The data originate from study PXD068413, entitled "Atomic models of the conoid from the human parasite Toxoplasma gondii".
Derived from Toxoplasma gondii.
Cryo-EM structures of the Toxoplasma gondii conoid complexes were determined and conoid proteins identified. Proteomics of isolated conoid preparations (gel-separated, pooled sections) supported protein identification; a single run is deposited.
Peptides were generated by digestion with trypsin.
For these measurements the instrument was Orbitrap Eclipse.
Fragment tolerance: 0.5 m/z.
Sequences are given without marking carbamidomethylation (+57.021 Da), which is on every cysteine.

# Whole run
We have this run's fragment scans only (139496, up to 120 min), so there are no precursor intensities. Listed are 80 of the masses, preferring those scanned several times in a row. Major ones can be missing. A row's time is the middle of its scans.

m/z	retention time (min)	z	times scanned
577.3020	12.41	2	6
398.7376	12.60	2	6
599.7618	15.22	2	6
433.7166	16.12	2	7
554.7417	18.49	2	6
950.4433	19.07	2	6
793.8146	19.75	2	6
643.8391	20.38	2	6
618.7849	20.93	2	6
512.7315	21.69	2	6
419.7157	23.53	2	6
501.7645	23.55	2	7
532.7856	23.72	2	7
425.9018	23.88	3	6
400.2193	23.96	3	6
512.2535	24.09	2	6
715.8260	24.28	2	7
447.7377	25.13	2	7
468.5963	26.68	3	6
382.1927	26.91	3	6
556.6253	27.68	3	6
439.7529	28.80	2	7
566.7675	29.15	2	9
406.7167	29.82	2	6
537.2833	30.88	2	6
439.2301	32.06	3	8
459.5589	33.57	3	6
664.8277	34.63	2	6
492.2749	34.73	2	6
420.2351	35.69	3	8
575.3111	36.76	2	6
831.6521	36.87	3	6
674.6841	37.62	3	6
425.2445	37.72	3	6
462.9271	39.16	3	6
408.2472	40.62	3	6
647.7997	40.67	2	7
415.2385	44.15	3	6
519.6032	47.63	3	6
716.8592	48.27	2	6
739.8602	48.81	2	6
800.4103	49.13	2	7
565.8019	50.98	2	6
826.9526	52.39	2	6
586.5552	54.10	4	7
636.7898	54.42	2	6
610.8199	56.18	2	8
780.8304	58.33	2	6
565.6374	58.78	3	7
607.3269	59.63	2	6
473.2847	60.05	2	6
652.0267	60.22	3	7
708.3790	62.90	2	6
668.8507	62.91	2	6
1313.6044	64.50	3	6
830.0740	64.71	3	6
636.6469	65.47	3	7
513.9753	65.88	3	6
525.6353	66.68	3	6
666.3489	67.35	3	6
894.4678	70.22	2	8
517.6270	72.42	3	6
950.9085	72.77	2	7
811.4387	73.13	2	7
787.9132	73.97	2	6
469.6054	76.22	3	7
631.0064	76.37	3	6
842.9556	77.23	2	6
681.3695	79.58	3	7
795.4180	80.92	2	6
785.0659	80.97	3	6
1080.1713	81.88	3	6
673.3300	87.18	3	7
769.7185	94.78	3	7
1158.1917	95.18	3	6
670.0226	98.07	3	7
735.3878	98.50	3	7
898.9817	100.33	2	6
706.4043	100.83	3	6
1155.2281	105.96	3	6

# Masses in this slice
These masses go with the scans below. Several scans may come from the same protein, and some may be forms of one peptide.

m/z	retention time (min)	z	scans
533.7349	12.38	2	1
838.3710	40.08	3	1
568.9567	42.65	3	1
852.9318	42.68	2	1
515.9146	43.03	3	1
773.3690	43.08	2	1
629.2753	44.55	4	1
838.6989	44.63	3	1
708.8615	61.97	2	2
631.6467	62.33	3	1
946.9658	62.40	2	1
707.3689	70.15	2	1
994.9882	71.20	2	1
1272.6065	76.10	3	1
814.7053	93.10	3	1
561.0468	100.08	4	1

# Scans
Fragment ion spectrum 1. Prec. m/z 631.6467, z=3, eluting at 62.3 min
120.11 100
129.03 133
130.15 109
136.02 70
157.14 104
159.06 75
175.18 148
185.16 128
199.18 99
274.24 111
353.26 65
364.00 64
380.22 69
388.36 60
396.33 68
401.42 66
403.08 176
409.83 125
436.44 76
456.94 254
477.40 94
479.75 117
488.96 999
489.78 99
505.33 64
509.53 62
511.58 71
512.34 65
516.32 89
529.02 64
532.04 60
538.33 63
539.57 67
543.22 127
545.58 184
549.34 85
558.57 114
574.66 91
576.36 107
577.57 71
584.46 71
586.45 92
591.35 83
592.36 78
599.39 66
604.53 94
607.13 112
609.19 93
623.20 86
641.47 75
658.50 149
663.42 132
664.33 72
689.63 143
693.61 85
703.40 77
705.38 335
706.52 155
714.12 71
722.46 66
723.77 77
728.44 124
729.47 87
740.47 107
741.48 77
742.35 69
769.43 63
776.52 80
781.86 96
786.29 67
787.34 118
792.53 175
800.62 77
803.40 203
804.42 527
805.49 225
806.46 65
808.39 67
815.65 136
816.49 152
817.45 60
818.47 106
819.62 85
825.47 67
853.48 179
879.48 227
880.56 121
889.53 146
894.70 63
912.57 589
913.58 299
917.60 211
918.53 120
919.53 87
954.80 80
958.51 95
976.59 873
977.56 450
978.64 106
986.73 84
Identified fragments: 175.18 is y1+ | 274.24 is y2+ | 516.32 is y4+ | 663.42 is y5+ | 792.53 is y6+ | 879.48 is y7+ | 976.59 is y8+ | 488.96 is y8++ | 545.58 is y9++ | 816.49 is y13++ | 576.36 is b4+ | 705.38 is b5+ | 353.26 is b5++ | 804.42 is b6+ | 917.60 is b7+ | 689.63 is b11++ | 157.14 is y1-H2O+ | 120.11 is a1+ | 664.33 is y5+ iso1 | 706.52 is b5+ iso1 | 805.49 is b6+ iso1 | 880.56 is y7+ iso1 | 918.53 is b7+ iso1 | 977.56 is y8+ iso1
Call: M[+15.9949]NKWEVLPSEM[+15.9949]IEVR - 0.99

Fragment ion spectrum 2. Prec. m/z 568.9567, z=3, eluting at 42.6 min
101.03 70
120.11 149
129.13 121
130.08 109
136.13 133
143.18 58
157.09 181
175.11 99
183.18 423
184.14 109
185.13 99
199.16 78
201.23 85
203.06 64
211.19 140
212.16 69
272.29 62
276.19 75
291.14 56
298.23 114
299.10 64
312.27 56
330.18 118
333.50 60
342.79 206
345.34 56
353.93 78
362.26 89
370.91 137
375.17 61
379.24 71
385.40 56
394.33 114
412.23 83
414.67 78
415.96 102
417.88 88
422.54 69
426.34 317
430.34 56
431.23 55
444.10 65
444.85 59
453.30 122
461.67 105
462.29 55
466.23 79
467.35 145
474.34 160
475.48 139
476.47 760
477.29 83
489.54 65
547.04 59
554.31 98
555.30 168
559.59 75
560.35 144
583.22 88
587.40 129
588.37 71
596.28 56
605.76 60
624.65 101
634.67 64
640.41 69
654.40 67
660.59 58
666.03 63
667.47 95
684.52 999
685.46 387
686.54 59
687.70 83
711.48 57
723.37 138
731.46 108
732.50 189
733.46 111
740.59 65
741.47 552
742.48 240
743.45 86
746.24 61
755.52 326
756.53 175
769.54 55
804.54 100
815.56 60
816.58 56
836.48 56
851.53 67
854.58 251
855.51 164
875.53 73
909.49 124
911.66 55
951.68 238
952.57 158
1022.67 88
Identified fragments: 175.11 is y1+ | 272.29 is y2+ | 474.34 is y4+ | 587.40 is y5+ | 684.52 is y6+ | 342.79 is y6++ | 755.52 is y7+ | 854.58 is y8+ | 276.19 is b2+ | 723.37 is b5+ | 851.53 is b6+ | 426.34 is b6++ | 120.11 is a1+ | 362.26 is a3+ or b5++ | 685.46 is y6+ iso1 | 756.53 is y7+ iso1 | 855.51 is y8+ iso1
Call: M[+15.9949]KNWM[+15.9949]QVAPLTTPR - 0.99

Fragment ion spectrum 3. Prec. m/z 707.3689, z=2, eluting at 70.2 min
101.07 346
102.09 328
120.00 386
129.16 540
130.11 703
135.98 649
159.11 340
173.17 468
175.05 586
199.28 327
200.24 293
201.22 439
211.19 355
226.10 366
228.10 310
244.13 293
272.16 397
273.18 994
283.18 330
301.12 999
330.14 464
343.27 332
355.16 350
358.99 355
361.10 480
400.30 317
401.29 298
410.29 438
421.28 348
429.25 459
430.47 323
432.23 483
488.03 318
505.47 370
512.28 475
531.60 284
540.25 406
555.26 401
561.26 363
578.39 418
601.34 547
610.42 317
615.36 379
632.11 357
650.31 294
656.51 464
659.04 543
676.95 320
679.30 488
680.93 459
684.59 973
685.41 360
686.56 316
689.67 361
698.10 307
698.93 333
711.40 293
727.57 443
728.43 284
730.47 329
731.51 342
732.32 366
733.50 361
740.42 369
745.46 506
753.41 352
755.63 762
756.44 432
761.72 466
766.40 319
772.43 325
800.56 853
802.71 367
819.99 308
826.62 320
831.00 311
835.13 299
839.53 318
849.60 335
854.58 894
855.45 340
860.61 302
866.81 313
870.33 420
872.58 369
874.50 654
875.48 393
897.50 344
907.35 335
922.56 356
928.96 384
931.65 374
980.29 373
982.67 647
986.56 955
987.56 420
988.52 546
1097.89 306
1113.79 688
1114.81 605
Against scan 2, the neutral mass is about 291.13 Da lighter. The peaks in common include that scan's y1+, y2+, y6+, y7+ and y8+. Moved by the same mass: scan 2's b5+ to 432.23 (b3+ here).
Identified fragments: 175.05 is y1+ | 272.16 is y2+ | 684.59 is y6+ | 755.63 is y7+ | 854.58 is y8+ | 982.67 is y9+ | 1113.79 is y10+ | 650.31 is y11++ | 301.12 is b2+ | 432.23 is b3+ | 730.47 is b6+ | 273.18 is a2+ | 159.11 is immonium W | 685.41 is y6+ iso1 | 756.44 is y7+ iso1 | 855.45 is y8+ iso1 | 1114.81 is y10+ iso1
Call: NWMQVAPLTTPR - 0.99

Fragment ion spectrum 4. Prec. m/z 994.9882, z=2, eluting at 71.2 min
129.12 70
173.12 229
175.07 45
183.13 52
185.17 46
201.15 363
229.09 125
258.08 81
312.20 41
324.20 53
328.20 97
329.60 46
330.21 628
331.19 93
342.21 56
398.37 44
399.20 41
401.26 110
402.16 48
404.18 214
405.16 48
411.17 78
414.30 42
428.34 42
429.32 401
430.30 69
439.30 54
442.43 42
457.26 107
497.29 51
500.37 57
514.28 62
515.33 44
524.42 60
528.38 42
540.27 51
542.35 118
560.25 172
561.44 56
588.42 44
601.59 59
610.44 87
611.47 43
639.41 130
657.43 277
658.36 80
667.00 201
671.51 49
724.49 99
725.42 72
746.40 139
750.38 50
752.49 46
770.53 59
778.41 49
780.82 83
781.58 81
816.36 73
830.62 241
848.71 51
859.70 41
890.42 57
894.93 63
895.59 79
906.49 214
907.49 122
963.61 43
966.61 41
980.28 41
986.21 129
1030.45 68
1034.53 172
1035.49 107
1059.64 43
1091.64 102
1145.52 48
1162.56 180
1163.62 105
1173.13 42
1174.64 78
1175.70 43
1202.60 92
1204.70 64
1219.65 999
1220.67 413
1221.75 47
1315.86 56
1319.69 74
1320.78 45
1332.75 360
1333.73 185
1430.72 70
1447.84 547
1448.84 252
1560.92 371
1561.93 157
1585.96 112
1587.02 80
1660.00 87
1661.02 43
Identified fragments: 404.18 is y3+ | 560.25 is y4+ | 746.40 is y5+ | 906.49 is y6+ | 1034.53 is y7+ | 1162.56 is y8+ | 1219.65 is y9+ | 610.44 is y9++ | 1332.75 is y10+ | 667.00 is y10++ | 1447.84 is y11+ | 724.49 is y11++ | 1560.92 is y12+ | 780.82 is y12++ | 1660.00 is y13+ | 830.62 is y13++ | 201.15 is b2+ | 330.21 is b3+ | 429.32 is b4+ | 542.35 is b5+ | 657.43 is b6+ | 770.53 is b7+ | 1585.96 is b13+ | 129.12 is y1-H2O+ | 1145.52 is y8-NH3+ | 1202.60 is y9-NH3+ | 1430.72 is y11-NH3+ | 183.13 is b2-H2O+ | 312.20 is b3-H2O+ | 524.42 is b5-H2O+ | 639.41 is b6-H2O+ | 752.49 is b7-H2O+ | 173.12 is a2+ | 401.26 is a4+ | 986.21 is precursor-H2O++ | 405.16 is y3+ iso1 | 430.30 is b4+ iso1 | 561.44 is y4+ iso1 | 658.36 is b6+ iso1 | 907.49 is y6+ iso1 | 1035.49 is y7+ iso1 | 1163.62 is y8+ iso1 | 1220.67 is y9+ iso1 | 1333.73 is y10+ iso1 | 1448.84 is y11+ iso1 | 1561.93 is y12+ iso1 | 1587.02 is b13+ iso1 | 1661.02 is y13+ iso1
Call: SLEVLDIGQQCWRPCK - 0.99

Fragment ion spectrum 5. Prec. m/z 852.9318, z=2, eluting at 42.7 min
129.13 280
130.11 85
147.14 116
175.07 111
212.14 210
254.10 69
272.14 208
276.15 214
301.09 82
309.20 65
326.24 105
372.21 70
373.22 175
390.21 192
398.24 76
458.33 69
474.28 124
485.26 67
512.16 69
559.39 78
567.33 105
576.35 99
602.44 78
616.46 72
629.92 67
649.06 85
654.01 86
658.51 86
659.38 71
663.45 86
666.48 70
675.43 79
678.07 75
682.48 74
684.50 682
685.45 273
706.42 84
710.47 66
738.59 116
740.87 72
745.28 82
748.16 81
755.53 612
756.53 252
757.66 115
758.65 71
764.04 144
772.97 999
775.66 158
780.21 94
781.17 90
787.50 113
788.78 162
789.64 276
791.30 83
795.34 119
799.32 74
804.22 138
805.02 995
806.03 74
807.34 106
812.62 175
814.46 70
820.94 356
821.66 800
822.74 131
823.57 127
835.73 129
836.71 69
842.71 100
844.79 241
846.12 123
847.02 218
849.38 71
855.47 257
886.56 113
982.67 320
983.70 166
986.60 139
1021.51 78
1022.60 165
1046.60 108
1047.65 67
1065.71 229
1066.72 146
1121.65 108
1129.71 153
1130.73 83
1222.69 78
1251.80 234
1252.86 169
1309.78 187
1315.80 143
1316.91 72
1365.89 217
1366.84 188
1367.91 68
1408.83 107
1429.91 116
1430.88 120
Same neutral mass as scan 2, in a different charge state and at about the same time. The peaks in common include that scan's b2+, y1+, y2+, y4+, y6+ and y7+.
Identified fragments: 175.07 is y1+ | 272.14 is y2+ | 474.28 is y4+ | 684.50 is y6+ | 755.53 is y7+ | 982.67 is y9+ | 1129.71 is y10+ | 1315.80 is y11+ | 1429.91 is y12+ | 276.15 is b2+ | 390.21 is b3+ | 576.35 is b4+ | 1021.51 is b8+ | 616.46 is b10++ | 254.10 is y2-H2O+ | 666.48 is y6-H2O+ | 372.21 is b3-H2O+ | 559.39 is b4-NH3+ | 373.22 is y3+ or b3-NH3+ | 706.42 is b5-NH3+ or y12-H2O++ | 685.45 is y6+ iso1 | 756.53 is y7+ iso1 | 983.70 is y9+ iso1 | 1130.73 is y10+ iso1 | 1316.91 is y11+ iso1 | 1430.88 is y12+ iso1
Call: M[+15.9949]KNWM[+15.9949]QVAPLTTPR - 0.99

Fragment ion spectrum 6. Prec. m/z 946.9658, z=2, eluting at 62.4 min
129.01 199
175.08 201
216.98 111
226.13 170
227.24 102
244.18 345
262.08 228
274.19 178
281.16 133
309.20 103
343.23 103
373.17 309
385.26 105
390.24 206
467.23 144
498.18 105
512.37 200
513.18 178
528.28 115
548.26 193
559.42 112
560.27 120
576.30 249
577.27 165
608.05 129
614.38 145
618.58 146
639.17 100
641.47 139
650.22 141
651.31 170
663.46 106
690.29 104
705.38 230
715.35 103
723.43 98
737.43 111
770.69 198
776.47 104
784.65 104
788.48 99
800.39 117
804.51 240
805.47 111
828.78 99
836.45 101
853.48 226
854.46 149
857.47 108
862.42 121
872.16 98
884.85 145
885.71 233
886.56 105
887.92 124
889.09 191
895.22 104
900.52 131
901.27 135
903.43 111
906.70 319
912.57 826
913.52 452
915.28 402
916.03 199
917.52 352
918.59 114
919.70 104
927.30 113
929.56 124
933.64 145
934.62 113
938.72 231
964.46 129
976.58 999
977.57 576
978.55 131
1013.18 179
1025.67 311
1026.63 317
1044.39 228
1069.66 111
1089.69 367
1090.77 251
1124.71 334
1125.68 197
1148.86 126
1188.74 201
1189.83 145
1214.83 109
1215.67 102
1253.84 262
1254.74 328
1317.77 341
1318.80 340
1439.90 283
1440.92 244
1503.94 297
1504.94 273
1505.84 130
The same neutral mass as scan 1, at another charge and at about the same time. Recurring here: that scan's b4+, b5+, b6+, b7+, y1+, y2+, y5+ and y8+.
Identified fragments: 175.08 is y1+ | 274.19 is y2+ | 663.46 is y5+ | 976.58 is y8+ | 1089.69 is y9+ | 1188.74 is y10+ | 1317.77 is y11+ | 1503.94 is y12+ | 262.08 is b2+ | 390.24 is b3+ | 576.30 is b4+ | 705.38 is b5+ | 804.51 is b6+ | 917.52 is b7+ | 385.26 is y3-H2O+ | 244.18 is b2-H2O+ | 373.17 is b3-NH3+ | 559.42 is b4-NH3+ | 900.52 is b7-NH3+ | 548.26 is a4+ | 776.47 is a6+ | 805.47 is b6+ iso1 | 918.59 is b7+ iso1 | 977.57 is y8+ iso1 | 1090.77 is y9+ iso1 | 1189.83 is y10+ iso1 | 1318.80 is y11+ iso1 | 1504.94 is y12+ iso1
Call: M[+15.9949]NKWEVLPSEM[+15.9949]IEVR - 0.99

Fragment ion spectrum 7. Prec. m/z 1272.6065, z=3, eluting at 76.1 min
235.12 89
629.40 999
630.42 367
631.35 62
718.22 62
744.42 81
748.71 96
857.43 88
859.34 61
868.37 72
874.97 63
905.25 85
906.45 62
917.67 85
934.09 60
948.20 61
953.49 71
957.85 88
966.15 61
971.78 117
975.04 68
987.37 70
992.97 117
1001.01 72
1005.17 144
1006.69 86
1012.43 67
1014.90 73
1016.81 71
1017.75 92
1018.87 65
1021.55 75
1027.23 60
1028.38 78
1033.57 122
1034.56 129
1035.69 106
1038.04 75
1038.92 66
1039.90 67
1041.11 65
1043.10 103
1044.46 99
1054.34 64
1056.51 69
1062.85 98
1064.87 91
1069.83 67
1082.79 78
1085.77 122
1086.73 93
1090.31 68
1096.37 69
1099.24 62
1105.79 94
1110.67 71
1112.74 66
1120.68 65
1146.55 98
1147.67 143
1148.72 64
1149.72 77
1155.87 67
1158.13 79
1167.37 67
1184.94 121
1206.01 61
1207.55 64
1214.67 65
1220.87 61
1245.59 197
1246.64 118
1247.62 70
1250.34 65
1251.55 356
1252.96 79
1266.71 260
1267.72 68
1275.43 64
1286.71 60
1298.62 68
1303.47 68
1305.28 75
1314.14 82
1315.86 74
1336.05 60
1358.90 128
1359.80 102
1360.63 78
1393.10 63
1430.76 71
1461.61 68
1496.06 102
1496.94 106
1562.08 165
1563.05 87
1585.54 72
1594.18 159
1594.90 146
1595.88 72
Identified fragments: 629.40 is y5+ | 744.42 is y6+ | 1085.77 is y9+ | 1184.94 is y10+ | 1358.90 is y12+ | 1496.06 is y13+ | 748.71 is y13++ | 1594.90 is y14+ | 1005.17 is y18++ | 992.97 is y28+++ | 1562.08 is y29++ | 1033.57 is b11+ | 1146.55 is b12+ | 1245.59 is b13+ | 1315.86 is b27++ | 857.43 is y7+ or y24+++ | 1062.85 is y19++ or b32+++ | 1147.67 is y21++ or y32+++ | 630.42 is y5+ iso1 | 1086.73 is y9+ iso1 | 1246.64 is b13+ iso1 | 1359.80 is y12+ iso1 | 1496.94 is y13+ iso1 | 1595.88 is y14+ iso1
Call: SAGSAACSFGHIVAM[+15.9949]GGIDNSNVVHSSVEVLDPQTQR with an M+2 precursor - 0.90

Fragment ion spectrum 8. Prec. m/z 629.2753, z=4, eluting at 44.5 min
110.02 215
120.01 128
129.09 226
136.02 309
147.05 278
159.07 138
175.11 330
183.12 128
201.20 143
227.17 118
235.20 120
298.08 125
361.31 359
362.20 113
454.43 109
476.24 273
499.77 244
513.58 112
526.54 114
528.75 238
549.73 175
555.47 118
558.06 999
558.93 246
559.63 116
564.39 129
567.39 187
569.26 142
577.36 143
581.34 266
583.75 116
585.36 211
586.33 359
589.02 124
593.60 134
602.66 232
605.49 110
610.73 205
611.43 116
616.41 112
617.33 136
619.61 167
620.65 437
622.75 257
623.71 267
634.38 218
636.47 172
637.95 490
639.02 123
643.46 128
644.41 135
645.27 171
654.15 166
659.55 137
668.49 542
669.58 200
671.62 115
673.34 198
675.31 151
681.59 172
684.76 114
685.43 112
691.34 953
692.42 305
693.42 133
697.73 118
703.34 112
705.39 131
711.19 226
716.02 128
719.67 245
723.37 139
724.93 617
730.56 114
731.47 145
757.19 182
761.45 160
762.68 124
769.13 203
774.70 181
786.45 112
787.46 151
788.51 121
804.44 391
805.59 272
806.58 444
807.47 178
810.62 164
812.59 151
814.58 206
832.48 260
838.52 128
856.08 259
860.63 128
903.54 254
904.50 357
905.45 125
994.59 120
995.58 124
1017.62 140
Identified fragments: 361.31 is y3+ | 476.24 is y4+ | 577.36 is y5+ | 634.38 is y6+ | 691.34 is y7+ | 804.44 is y8+ | 903.54 is y9+ | 668.49 is b11++ | 724.93 is b12++ | 806.58 is b13++ | 856.08 is b14++ | 617.33 is y6-NH3+ | 673.34 is y7-H2O+ | 786.45 is y8-H2O+ | 175.11 is y1+ or b2+ | 110.02 is immonium H | 136.02 is immonium Y | 362.20 is y3+ iso1 | 692.42 is y7+ iso1
Call: SSAM[+15.9949]CCVRDDHLYVLGGTN[+0.9840]GER - 0.95

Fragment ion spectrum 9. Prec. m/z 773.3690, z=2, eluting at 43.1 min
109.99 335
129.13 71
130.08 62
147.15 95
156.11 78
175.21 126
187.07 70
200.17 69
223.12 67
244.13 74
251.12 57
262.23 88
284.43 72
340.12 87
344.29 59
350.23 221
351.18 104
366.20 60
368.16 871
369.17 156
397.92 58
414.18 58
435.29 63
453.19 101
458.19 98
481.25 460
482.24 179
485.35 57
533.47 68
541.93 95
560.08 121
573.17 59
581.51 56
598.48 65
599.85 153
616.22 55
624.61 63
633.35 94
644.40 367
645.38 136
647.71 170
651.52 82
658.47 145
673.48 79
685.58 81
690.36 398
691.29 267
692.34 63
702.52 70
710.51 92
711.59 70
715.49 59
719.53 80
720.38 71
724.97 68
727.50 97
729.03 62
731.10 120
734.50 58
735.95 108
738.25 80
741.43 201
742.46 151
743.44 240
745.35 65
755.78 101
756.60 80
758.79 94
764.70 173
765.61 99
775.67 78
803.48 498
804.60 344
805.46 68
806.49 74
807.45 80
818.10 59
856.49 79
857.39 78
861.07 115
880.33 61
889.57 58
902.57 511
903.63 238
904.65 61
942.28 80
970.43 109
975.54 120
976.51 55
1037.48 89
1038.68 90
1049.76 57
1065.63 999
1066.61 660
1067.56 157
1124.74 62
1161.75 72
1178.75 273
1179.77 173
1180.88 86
Identified fragments: 175.21 is y1+ | 633.35 is y6+ | 690.36 is y7+ | 803.48 is y8+ | 902.57 is y9+ | 1065.63 is y10+ | 533.47 is y10++ | 1178.75 is y11+ | 658.47 is y12++ | 368.16 is b3+ | 481.25 is b4+ | 644.40 is b5+ | 743.44 is b6+ | 856.49 is b7+ | 970.43 is b9+ | 344.29 is y3-NH3+ | 1161.75 is y11-NH3+ | 350.23 is b3-H2O+ | 340.12 is a3+ | 715.49 is a6+ | 764.70 is precursor-H2O++ | 109.99 is immonium H | 369.17 is b3+ iso1 | 482.24 is b4+ iso1 | 645.38 is b5+ iso1 | 903.63 is y9+ iso1 | 1066.61 is y10+ iso1 | 1179.77 is y11+ iso1
Call: DDHLYVLGGTNGER - 0.99

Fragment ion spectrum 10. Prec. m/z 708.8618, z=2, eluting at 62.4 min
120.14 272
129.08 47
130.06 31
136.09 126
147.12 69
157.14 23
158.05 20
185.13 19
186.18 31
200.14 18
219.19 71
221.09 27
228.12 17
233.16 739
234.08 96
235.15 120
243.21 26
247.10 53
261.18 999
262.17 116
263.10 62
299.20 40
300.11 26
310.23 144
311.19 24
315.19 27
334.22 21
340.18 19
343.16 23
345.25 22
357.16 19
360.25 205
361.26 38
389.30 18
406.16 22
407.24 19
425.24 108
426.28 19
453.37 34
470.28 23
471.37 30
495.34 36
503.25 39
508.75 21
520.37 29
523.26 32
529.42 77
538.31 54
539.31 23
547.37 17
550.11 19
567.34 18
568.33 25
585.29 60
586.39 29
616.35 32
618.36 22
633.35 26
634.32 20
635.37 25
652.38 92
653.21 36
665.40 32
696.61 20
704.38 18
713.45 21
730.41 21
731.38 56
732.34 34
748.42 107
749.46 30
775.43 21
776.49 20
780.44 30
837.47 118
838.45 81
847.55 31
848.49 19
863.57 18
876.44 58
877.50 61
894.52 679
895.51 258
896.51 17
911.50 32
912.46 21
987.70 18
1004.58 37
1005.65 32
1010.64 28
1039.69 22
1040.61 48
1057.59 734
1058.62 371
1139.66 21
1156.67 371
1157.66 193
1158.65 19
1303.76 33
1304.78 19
Identified fragments: 147.12 is y1+ | 310.23 is y2+ | 425.24 is y3+ | 538.31 is y4+ | 652.38 is y5+ | 780.44 is y6+ | 837.47 is y7+ | 894.52 is y8+ | 1057.59 is y9+ | 529.42 is y9++ | 1156.67 is y10+ | 1303.76 is y11+ | 261.18 is b2+ | 360.25 is b3+ | 523.26 is b4+ | 129.08 is y1-H2O+ | 635.37 is y5-NH3+ | 876.44 is y8-H2O+ | 877.50 is y8-NH3+ | 1040.61 is y9-NH3+ | 1139.66 is y10-NH3+ | 243.21 is b2-H2O+ | 748.42 is b7-NH3+ | 233.16 is a2+ | 495.34 is a4+ | 120.14 is immonium F | 136.09 is immonium Y | 361.26 is b3+ iso1 | 426.28 is y3+ iso1 | 539.31 is y4+ iso1 | 653.21 is y5+ iso1 | 749.46 is b7-NH3+ iso1 | 838.45 is y7+ iso1 | 895.51 is y8+ iso1 | 1058.62 is y9+ iso1 | 1157.66 is y10+ iso1 | 1304.78 is y11+ iso1
Call: LFVYGGQNLDYK - 0.99

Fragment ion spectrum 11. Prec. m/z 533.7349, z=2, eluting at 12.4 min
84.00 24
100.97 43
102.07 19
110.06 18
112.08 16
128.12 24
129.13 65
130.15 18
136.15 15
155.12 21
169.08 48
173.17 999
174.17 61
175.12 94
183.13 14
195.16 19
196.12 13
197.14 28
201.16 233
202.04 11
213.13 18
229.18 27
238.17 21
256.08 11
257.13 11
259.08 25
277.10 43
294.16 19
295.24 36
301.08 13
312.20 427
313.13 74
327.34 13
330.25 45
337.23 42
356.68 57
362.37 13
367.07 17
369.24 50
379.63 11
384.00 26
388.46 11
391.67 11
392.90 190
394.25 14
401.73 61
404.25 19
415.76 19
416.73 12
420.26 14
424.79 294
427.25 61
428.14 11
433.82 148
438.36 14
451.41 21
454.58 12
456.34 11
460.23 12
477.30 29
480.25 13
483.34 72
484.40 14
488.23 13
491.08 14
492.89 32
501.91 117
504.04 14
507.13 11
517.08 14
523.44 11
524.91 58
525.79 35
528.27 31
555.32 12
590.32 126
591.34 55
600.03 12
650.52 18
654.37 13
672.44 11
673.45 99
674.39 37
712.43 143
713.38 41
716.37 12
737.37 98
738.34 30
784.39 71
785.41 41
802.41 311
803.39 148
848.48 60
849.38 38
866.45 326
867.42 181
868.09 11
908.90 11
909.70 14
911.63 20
Identified fragments: 175.12 is y1+ | 312.20 is y2+ | 427.25 is y3+ | 590.32 is y4+ | 737.37 is y5+ | 369.24 is y5++ | 866.45 is y6+ | 433.82 is y6++ | 483.34 is y7++ | 201.16 is b2+ | 330.25 is b3+ | 477.30 is b4+ | 295.24 is y2-NH3+ | 424.79 is y6-H2O++ | 173.17 is a2+ | 524.91 is precursor-H2O++ | 428.14 is y3+ iso1 | 591.34 is y4+ iso1 | 738.34 is y5+ iso1 | 867.42 is y6+ iso1
Call: TVEM[+15.9949]YDHR - 0.99

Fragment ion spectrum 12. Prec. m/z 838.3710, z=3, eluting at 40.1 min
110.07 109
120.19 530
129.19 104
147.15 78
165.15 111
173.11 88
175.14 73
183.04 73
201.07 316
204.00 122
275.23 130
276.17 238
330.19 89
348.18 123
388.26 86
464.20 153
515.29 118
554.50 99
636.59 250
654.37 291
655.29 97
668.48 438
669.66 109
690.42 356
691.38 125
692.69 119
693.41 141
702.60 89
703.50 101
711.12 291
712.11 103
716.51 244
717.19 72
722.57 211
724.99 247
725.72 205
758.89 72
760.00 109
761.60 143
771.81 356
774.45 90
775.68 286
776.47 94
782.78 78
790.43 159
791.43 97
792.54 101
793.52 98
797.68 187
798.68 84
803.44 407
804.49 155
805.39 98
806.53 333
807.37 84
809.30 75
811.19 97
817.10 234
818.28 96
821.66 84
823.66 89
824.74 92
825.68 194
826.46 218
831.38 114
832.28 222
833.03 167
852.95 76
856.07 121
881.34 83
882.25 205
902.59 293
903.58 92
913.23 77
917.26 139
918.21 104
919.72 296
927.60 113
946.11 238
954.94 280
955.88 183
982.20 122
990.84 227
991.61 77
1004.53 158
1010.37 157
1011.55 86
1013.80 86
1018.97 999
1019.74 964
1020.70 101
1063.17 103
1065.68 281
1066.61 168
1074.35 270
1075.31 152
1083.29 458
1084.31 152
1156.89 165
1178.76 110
Identified fragments: 690.42 is y7+ | 803.44 is y8+ | 902.59 is y9+ | 1065.68 is y10+ | 1178.76 is y11+ | 668.48 is b11++ | 724.99 is b12++ | 806.53 is b13++ | 856.07 is b14++ | 147.15 is a2+ | 110.07 is immonium H | 691.38 is y7+ iso1 | 804.49 is y8+ iso1 | 903.58 is y9+ iso1 | 1066.61 is y10+ iso1
Call: SSAM[+15.9949]CCVRDDHLYVLGGTNGER - 0.50 or another sequence or form - 0.50

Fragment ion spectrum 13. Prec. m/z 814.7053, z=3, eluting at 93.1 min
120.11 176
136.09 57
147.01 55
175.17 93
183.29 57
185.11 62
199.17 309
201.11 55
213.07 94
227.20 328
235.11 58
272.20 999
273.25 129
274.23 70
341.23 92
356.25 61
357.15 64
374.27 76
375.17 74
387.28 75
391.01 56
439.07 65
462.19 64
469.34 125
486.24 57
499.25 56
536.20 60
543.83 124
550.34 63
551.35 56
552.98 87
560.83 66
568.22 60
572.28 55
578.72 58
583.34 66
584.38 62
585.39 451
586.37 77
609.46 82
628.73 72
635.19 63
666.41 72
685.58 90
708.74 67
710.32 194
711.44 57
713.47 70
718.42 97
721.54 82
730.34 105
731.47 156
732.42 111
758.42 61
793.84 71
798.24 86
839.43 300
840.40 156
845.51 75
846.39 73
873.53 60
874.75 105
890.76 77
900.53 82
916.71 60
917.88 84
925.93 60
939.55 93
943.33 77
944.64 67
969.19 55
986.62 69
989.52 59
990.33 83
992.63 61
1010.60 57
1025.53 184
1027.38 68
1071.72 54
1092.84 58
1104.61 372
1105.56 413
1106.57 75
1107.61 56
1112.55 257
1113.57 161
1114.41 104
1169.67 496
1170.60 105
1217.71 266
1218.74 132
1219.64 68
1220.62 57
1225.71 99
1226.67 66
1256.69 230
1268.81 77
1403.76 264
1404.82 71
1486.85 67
Identified fragments: 175.17 is y1+ | 272.20 is y2+ | 387.28 is y3+ | 550.34 is y4+ | 710.32 is y5+ | 839.43 is y6+ | 1025.53 is y8+ | 1112.55 is y9+ | 1225.71 is y10+ | 356.25 is b3+ | 469.34 is b4+ | 583.34 is b6+ | 730.34 is b7+ | 845.51 is b8+ | 989.52 is b10+ | 1104.61 is b11+ | 552.98 is b11++ | 1217.71 is b12+ | 609.46 is b12++ | 718.42 is y12-H2O++ | 543.83 is b11-H2O++ | 120.11 is immonium F | 136.09 is immonium Y | 711.44 is y5+ iso1 | 840.40 is y6+ iso1 | 1113.57 is y9+ iso1 | 1218.74 is b12+ iso1 | 1226.67 is y10+ iso1
Call: HFAIGGFDGSDILSSVECYDPR - 0.99

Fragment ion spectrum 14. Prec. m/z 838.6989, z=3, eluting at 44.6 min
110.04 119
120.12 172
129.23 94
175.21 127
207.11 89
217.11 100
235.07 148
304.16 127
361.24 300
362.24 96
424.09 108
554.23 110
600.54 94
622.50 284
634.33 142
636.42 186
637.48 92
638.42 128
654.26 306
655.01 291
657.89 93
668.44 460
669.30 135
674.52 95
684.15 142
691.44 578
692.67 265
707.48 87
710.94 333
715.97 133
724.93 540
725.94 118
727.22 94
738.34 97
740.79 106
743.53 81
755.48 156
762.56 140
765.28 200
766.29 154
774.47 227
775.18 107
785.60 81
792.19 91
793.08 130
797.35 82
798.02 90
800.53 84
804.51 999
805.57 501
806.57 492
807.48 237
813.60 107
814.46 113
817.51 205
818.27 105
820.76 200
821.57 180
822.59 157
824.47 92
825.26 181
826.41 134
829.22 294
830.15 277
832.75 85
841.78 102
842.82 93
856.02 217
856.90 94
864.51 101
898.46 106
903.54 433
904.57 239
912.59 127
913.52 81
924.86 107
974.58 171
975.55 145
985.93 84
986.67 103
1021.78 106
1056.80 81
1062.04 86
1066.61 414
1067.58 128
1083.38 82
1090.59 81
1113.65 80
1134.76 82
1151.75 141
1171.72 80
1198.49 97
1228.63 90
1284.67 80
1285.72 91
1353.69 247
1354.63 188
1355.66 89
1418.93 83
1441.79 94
Same neutral mass as scan 8, at another charge and at about the same time. The peaks in common include scan 8's b11++, b12++, b14++, y3+, y6+, y7+, y8+ and y9+.
Identified fragments: 175.21 is y1+ | 304.16 is y2+ | 361.24 is y3+ | 634.33 is y6+ | 691.44 is y7+ | 804.51 is y8+ | 903.54 is y9+ | 1066.61 is y10+ | 1083.38 is b9+ | 1198.49 is b10+ | 668.44 is b11++ | 724.93 is b12++ | 856.02 is b14++ | 912.59 is b15++ | 110.04 is immonium H | 362.24 is y3+ iso1 | 805.57 is y8+ iso1 | 904.57 is y9+ iso1 | 1067.58 is y10+ iso1
Call: SSAM[+15.9949]CCVRDDHLYVLGGTN[+0.9840]GER - 0.95

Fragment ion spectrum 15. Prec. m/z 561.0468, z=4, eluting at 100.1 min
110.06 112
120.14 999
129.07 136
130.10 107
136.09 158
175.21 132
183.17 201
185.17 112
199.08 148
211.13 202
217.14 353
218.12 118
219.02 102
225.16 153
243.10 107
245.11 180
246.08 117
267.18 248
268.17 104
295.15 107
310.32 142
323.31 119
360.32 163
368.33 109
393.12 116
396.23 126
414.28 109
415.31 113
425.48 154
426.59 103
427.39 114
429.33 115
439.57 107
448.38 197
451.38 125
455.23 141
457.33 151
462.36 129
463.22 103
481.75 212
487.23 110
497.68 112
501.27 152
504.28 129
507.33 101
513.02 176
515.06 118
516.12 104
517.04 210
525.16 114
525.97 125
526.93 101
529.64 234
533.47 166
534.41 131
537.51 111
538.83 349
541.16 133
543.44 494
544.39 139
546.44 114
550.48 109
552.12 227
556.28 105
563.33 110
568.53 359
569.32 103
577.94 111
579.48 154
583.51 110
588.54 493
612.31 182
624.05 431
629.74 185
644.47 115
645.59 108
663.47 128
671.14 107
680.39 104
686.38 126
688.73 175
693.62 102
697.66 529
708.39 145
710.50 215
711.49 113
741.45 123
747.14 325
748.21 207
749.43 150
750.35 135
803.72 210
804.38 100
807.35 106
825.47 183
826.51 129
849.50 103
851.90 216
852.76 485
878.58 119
Identified fragments: 175.21 is y1+ | 710.50 is y6+ | 825.47 is y7+ | 538.83 is y10++ | 588.54 is y11++ | 624.05 is y12++ | 697.66 is y13++ | 747.14 is y14++ | 803.72 is y15++ | 568.53 is y16+++ | 295.15 is b2+ | 583.51 is b10++ | 267.18 is a2+ | 110.06 is immonium H | 120.14 is immonium F | 711.49 is y6+ iso1
Call: FFPFPLVFAVGGHN[+0.9840]GVEHLR - 0.95

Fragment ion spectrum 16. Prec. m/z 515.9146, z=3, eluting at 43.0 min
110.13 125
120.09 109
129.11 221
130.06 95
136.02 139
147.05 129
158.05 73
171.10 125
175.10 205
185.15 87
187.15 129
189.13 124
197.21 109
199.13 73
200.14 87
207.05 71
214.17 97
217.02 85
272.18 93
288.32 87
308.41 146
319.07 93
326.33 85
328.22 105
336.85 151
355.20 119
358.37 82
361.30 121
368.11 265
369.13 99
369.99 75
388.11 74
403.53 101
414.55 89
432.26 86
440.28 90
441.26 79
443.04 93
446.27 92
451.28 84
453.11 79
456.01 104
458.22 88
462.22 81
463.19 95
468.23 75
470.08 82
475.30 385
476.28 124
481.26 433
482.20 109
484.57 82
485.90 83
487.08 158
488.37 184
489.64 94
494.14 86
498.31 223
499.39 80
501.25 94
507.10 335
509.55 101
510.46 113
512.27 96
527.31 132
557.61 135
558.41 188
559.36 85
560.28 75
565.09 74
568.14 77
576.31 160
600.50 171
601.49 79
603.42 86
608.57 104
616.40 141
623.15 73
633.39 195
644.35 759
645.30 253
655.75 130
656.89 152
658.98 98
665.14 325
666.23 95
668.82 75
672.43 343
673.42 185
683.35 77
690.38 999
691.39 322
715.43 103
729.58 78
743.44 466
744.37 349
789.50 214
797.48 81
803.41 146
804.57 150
Same neutral mass as scan 9, in a different charge state and at about the same time. Recurring here: that scan's b3+, b4+, b5+, b6+, y1+, y6+, y7+ and y8+.
Identified fragments: 175.10 is y1+ | 361.30 is y3+ | 475.30 is y4+ | 576.31 is y5+ | 633.39 is y6+ | 690.38 is y7+ | 803.41 is y8+ | 368.11 is b3+ | 481.26 is b4+ | 644.35 is b5+ | 743.44 is b6+ | 485.90 is b9++ | 158.05 is y1-NH3+ | 458.22 is y4-NH3+ | 110.13 is immonium H | 476.28 is y4+ iso1 | 482.20 is b4+ iso1 | 645.30 is b5+ iso1 | 691.39 is y7+ iso1
Call: DDHLYVLGGTNGER - 0.99

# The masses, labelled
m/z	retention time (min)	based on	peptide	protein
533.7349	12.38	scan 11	TVEM[+15.9949]YDHR	Kelch repeat and K+ channel tetramerization domain containing protein (A0A7J6K2F7)
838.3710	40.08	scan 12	SSAM[+15.9949]CCVRDDHLYVLGGTNGER (only a guess)	Kelch repeat and K+ channel tetramerization domain containing protein (A0A7J6K2F7), if the peptide is right
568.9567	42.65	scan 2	M[+15.9949]KNWM[+15.9949]QVAPLTTPR	Kelch repeat and K+ channel tetramerization domain containing protein (A0A7J6K2F7)
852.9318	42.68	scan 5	M[+15.9949]KNWM[+15.9949]QVAPLTTPR	Kelch repeat and K+ channel tetramerization domain containing protein (A0A7J6K2F7)
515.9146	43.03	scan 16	DDHLYVLGGTNGER	Kelch repeat and K+ channel tetramerization domain containing protein (A0A7J6K2F7)
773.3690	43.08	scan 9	DDHLYVLGGTNGER	Kelch repeat and K+ channel tetramerization domain containing protein (A0A7J6K2F7)
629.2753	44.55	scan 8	SSAM[+15.9949]CCVRDDHLYVLGGTN[+0.9840]GER	Kelch repeat and K+ channel tetramerization domain containing protein (A0A7J6K2F7)
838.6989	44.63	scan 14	SSAM[+15.9949]CCVRDDHLYVLGGTN[+0.9840]GER	Kelch repeat and K+ channel tetramerization domain containing protein (A0A7J6K2F7)
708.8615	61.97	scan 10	LFVYGGQNLDYK	Kelch repeat and K+ channel tetramerization domain containing protein (A0A7J6K2F7)
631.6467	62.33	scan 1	M[+15.9949]NKWEVLPSEM[+15.9949]IEVR	Kelch repeat and K+ channel tetramerization domain containing protein (A0A7J6K2F7)
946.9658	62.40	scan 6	M[+15.9949]NKWEVLPSEM[+15.9949]IEVR	Kelch repeat and K+ channel tetramerization domain containing protein (A0A7J6K2F7)
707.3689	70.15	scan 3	NWMQVAPLTTPR	Kelch repeat and K+ channel tetramerization domain containing protein (A0A7J6K2F7)
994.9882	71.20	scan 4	SLEVLDIGQQCWRPCK	Kelch repeat and K+ channel tetramerization domain containing protein (A0A7J6K2F7)
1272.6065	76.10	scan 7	SAGSAACSFGHIVAM[+15.9949]GGIDNSNVVHSSVEVLDPQTQR with an M+2 precursor	Kelch repeat and K+ channel tetramerization domain containing protein (A0A7J6K2F7)
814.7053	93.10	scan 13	HFAIGGFDGSDILSSVECYDPR	Kelch repeat and K+ channel tetramerization domain containing protein (A0A7J6K2F7)
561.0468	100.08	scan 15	FFPFPLVFAVGGHN[+0.9840]GVEHLR	Kelch repeat and K+ channel tetramerization domain containing protein (A0A7J6K2F7)

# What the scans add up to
- Scans 1, 2, 3, 4, 5, 6, 7, 8, 9, 10, 11, 13, 14, 15 and 16: 11 peptides of Kelch repeat and K+ channel tetramerization domain containing protein (TGRH88_068680, A0A7J6K2F7). These scans cover residues 531-566, 584-595, 632-689 and 692-751 of its 818 residues. Scan 12 may belong here too.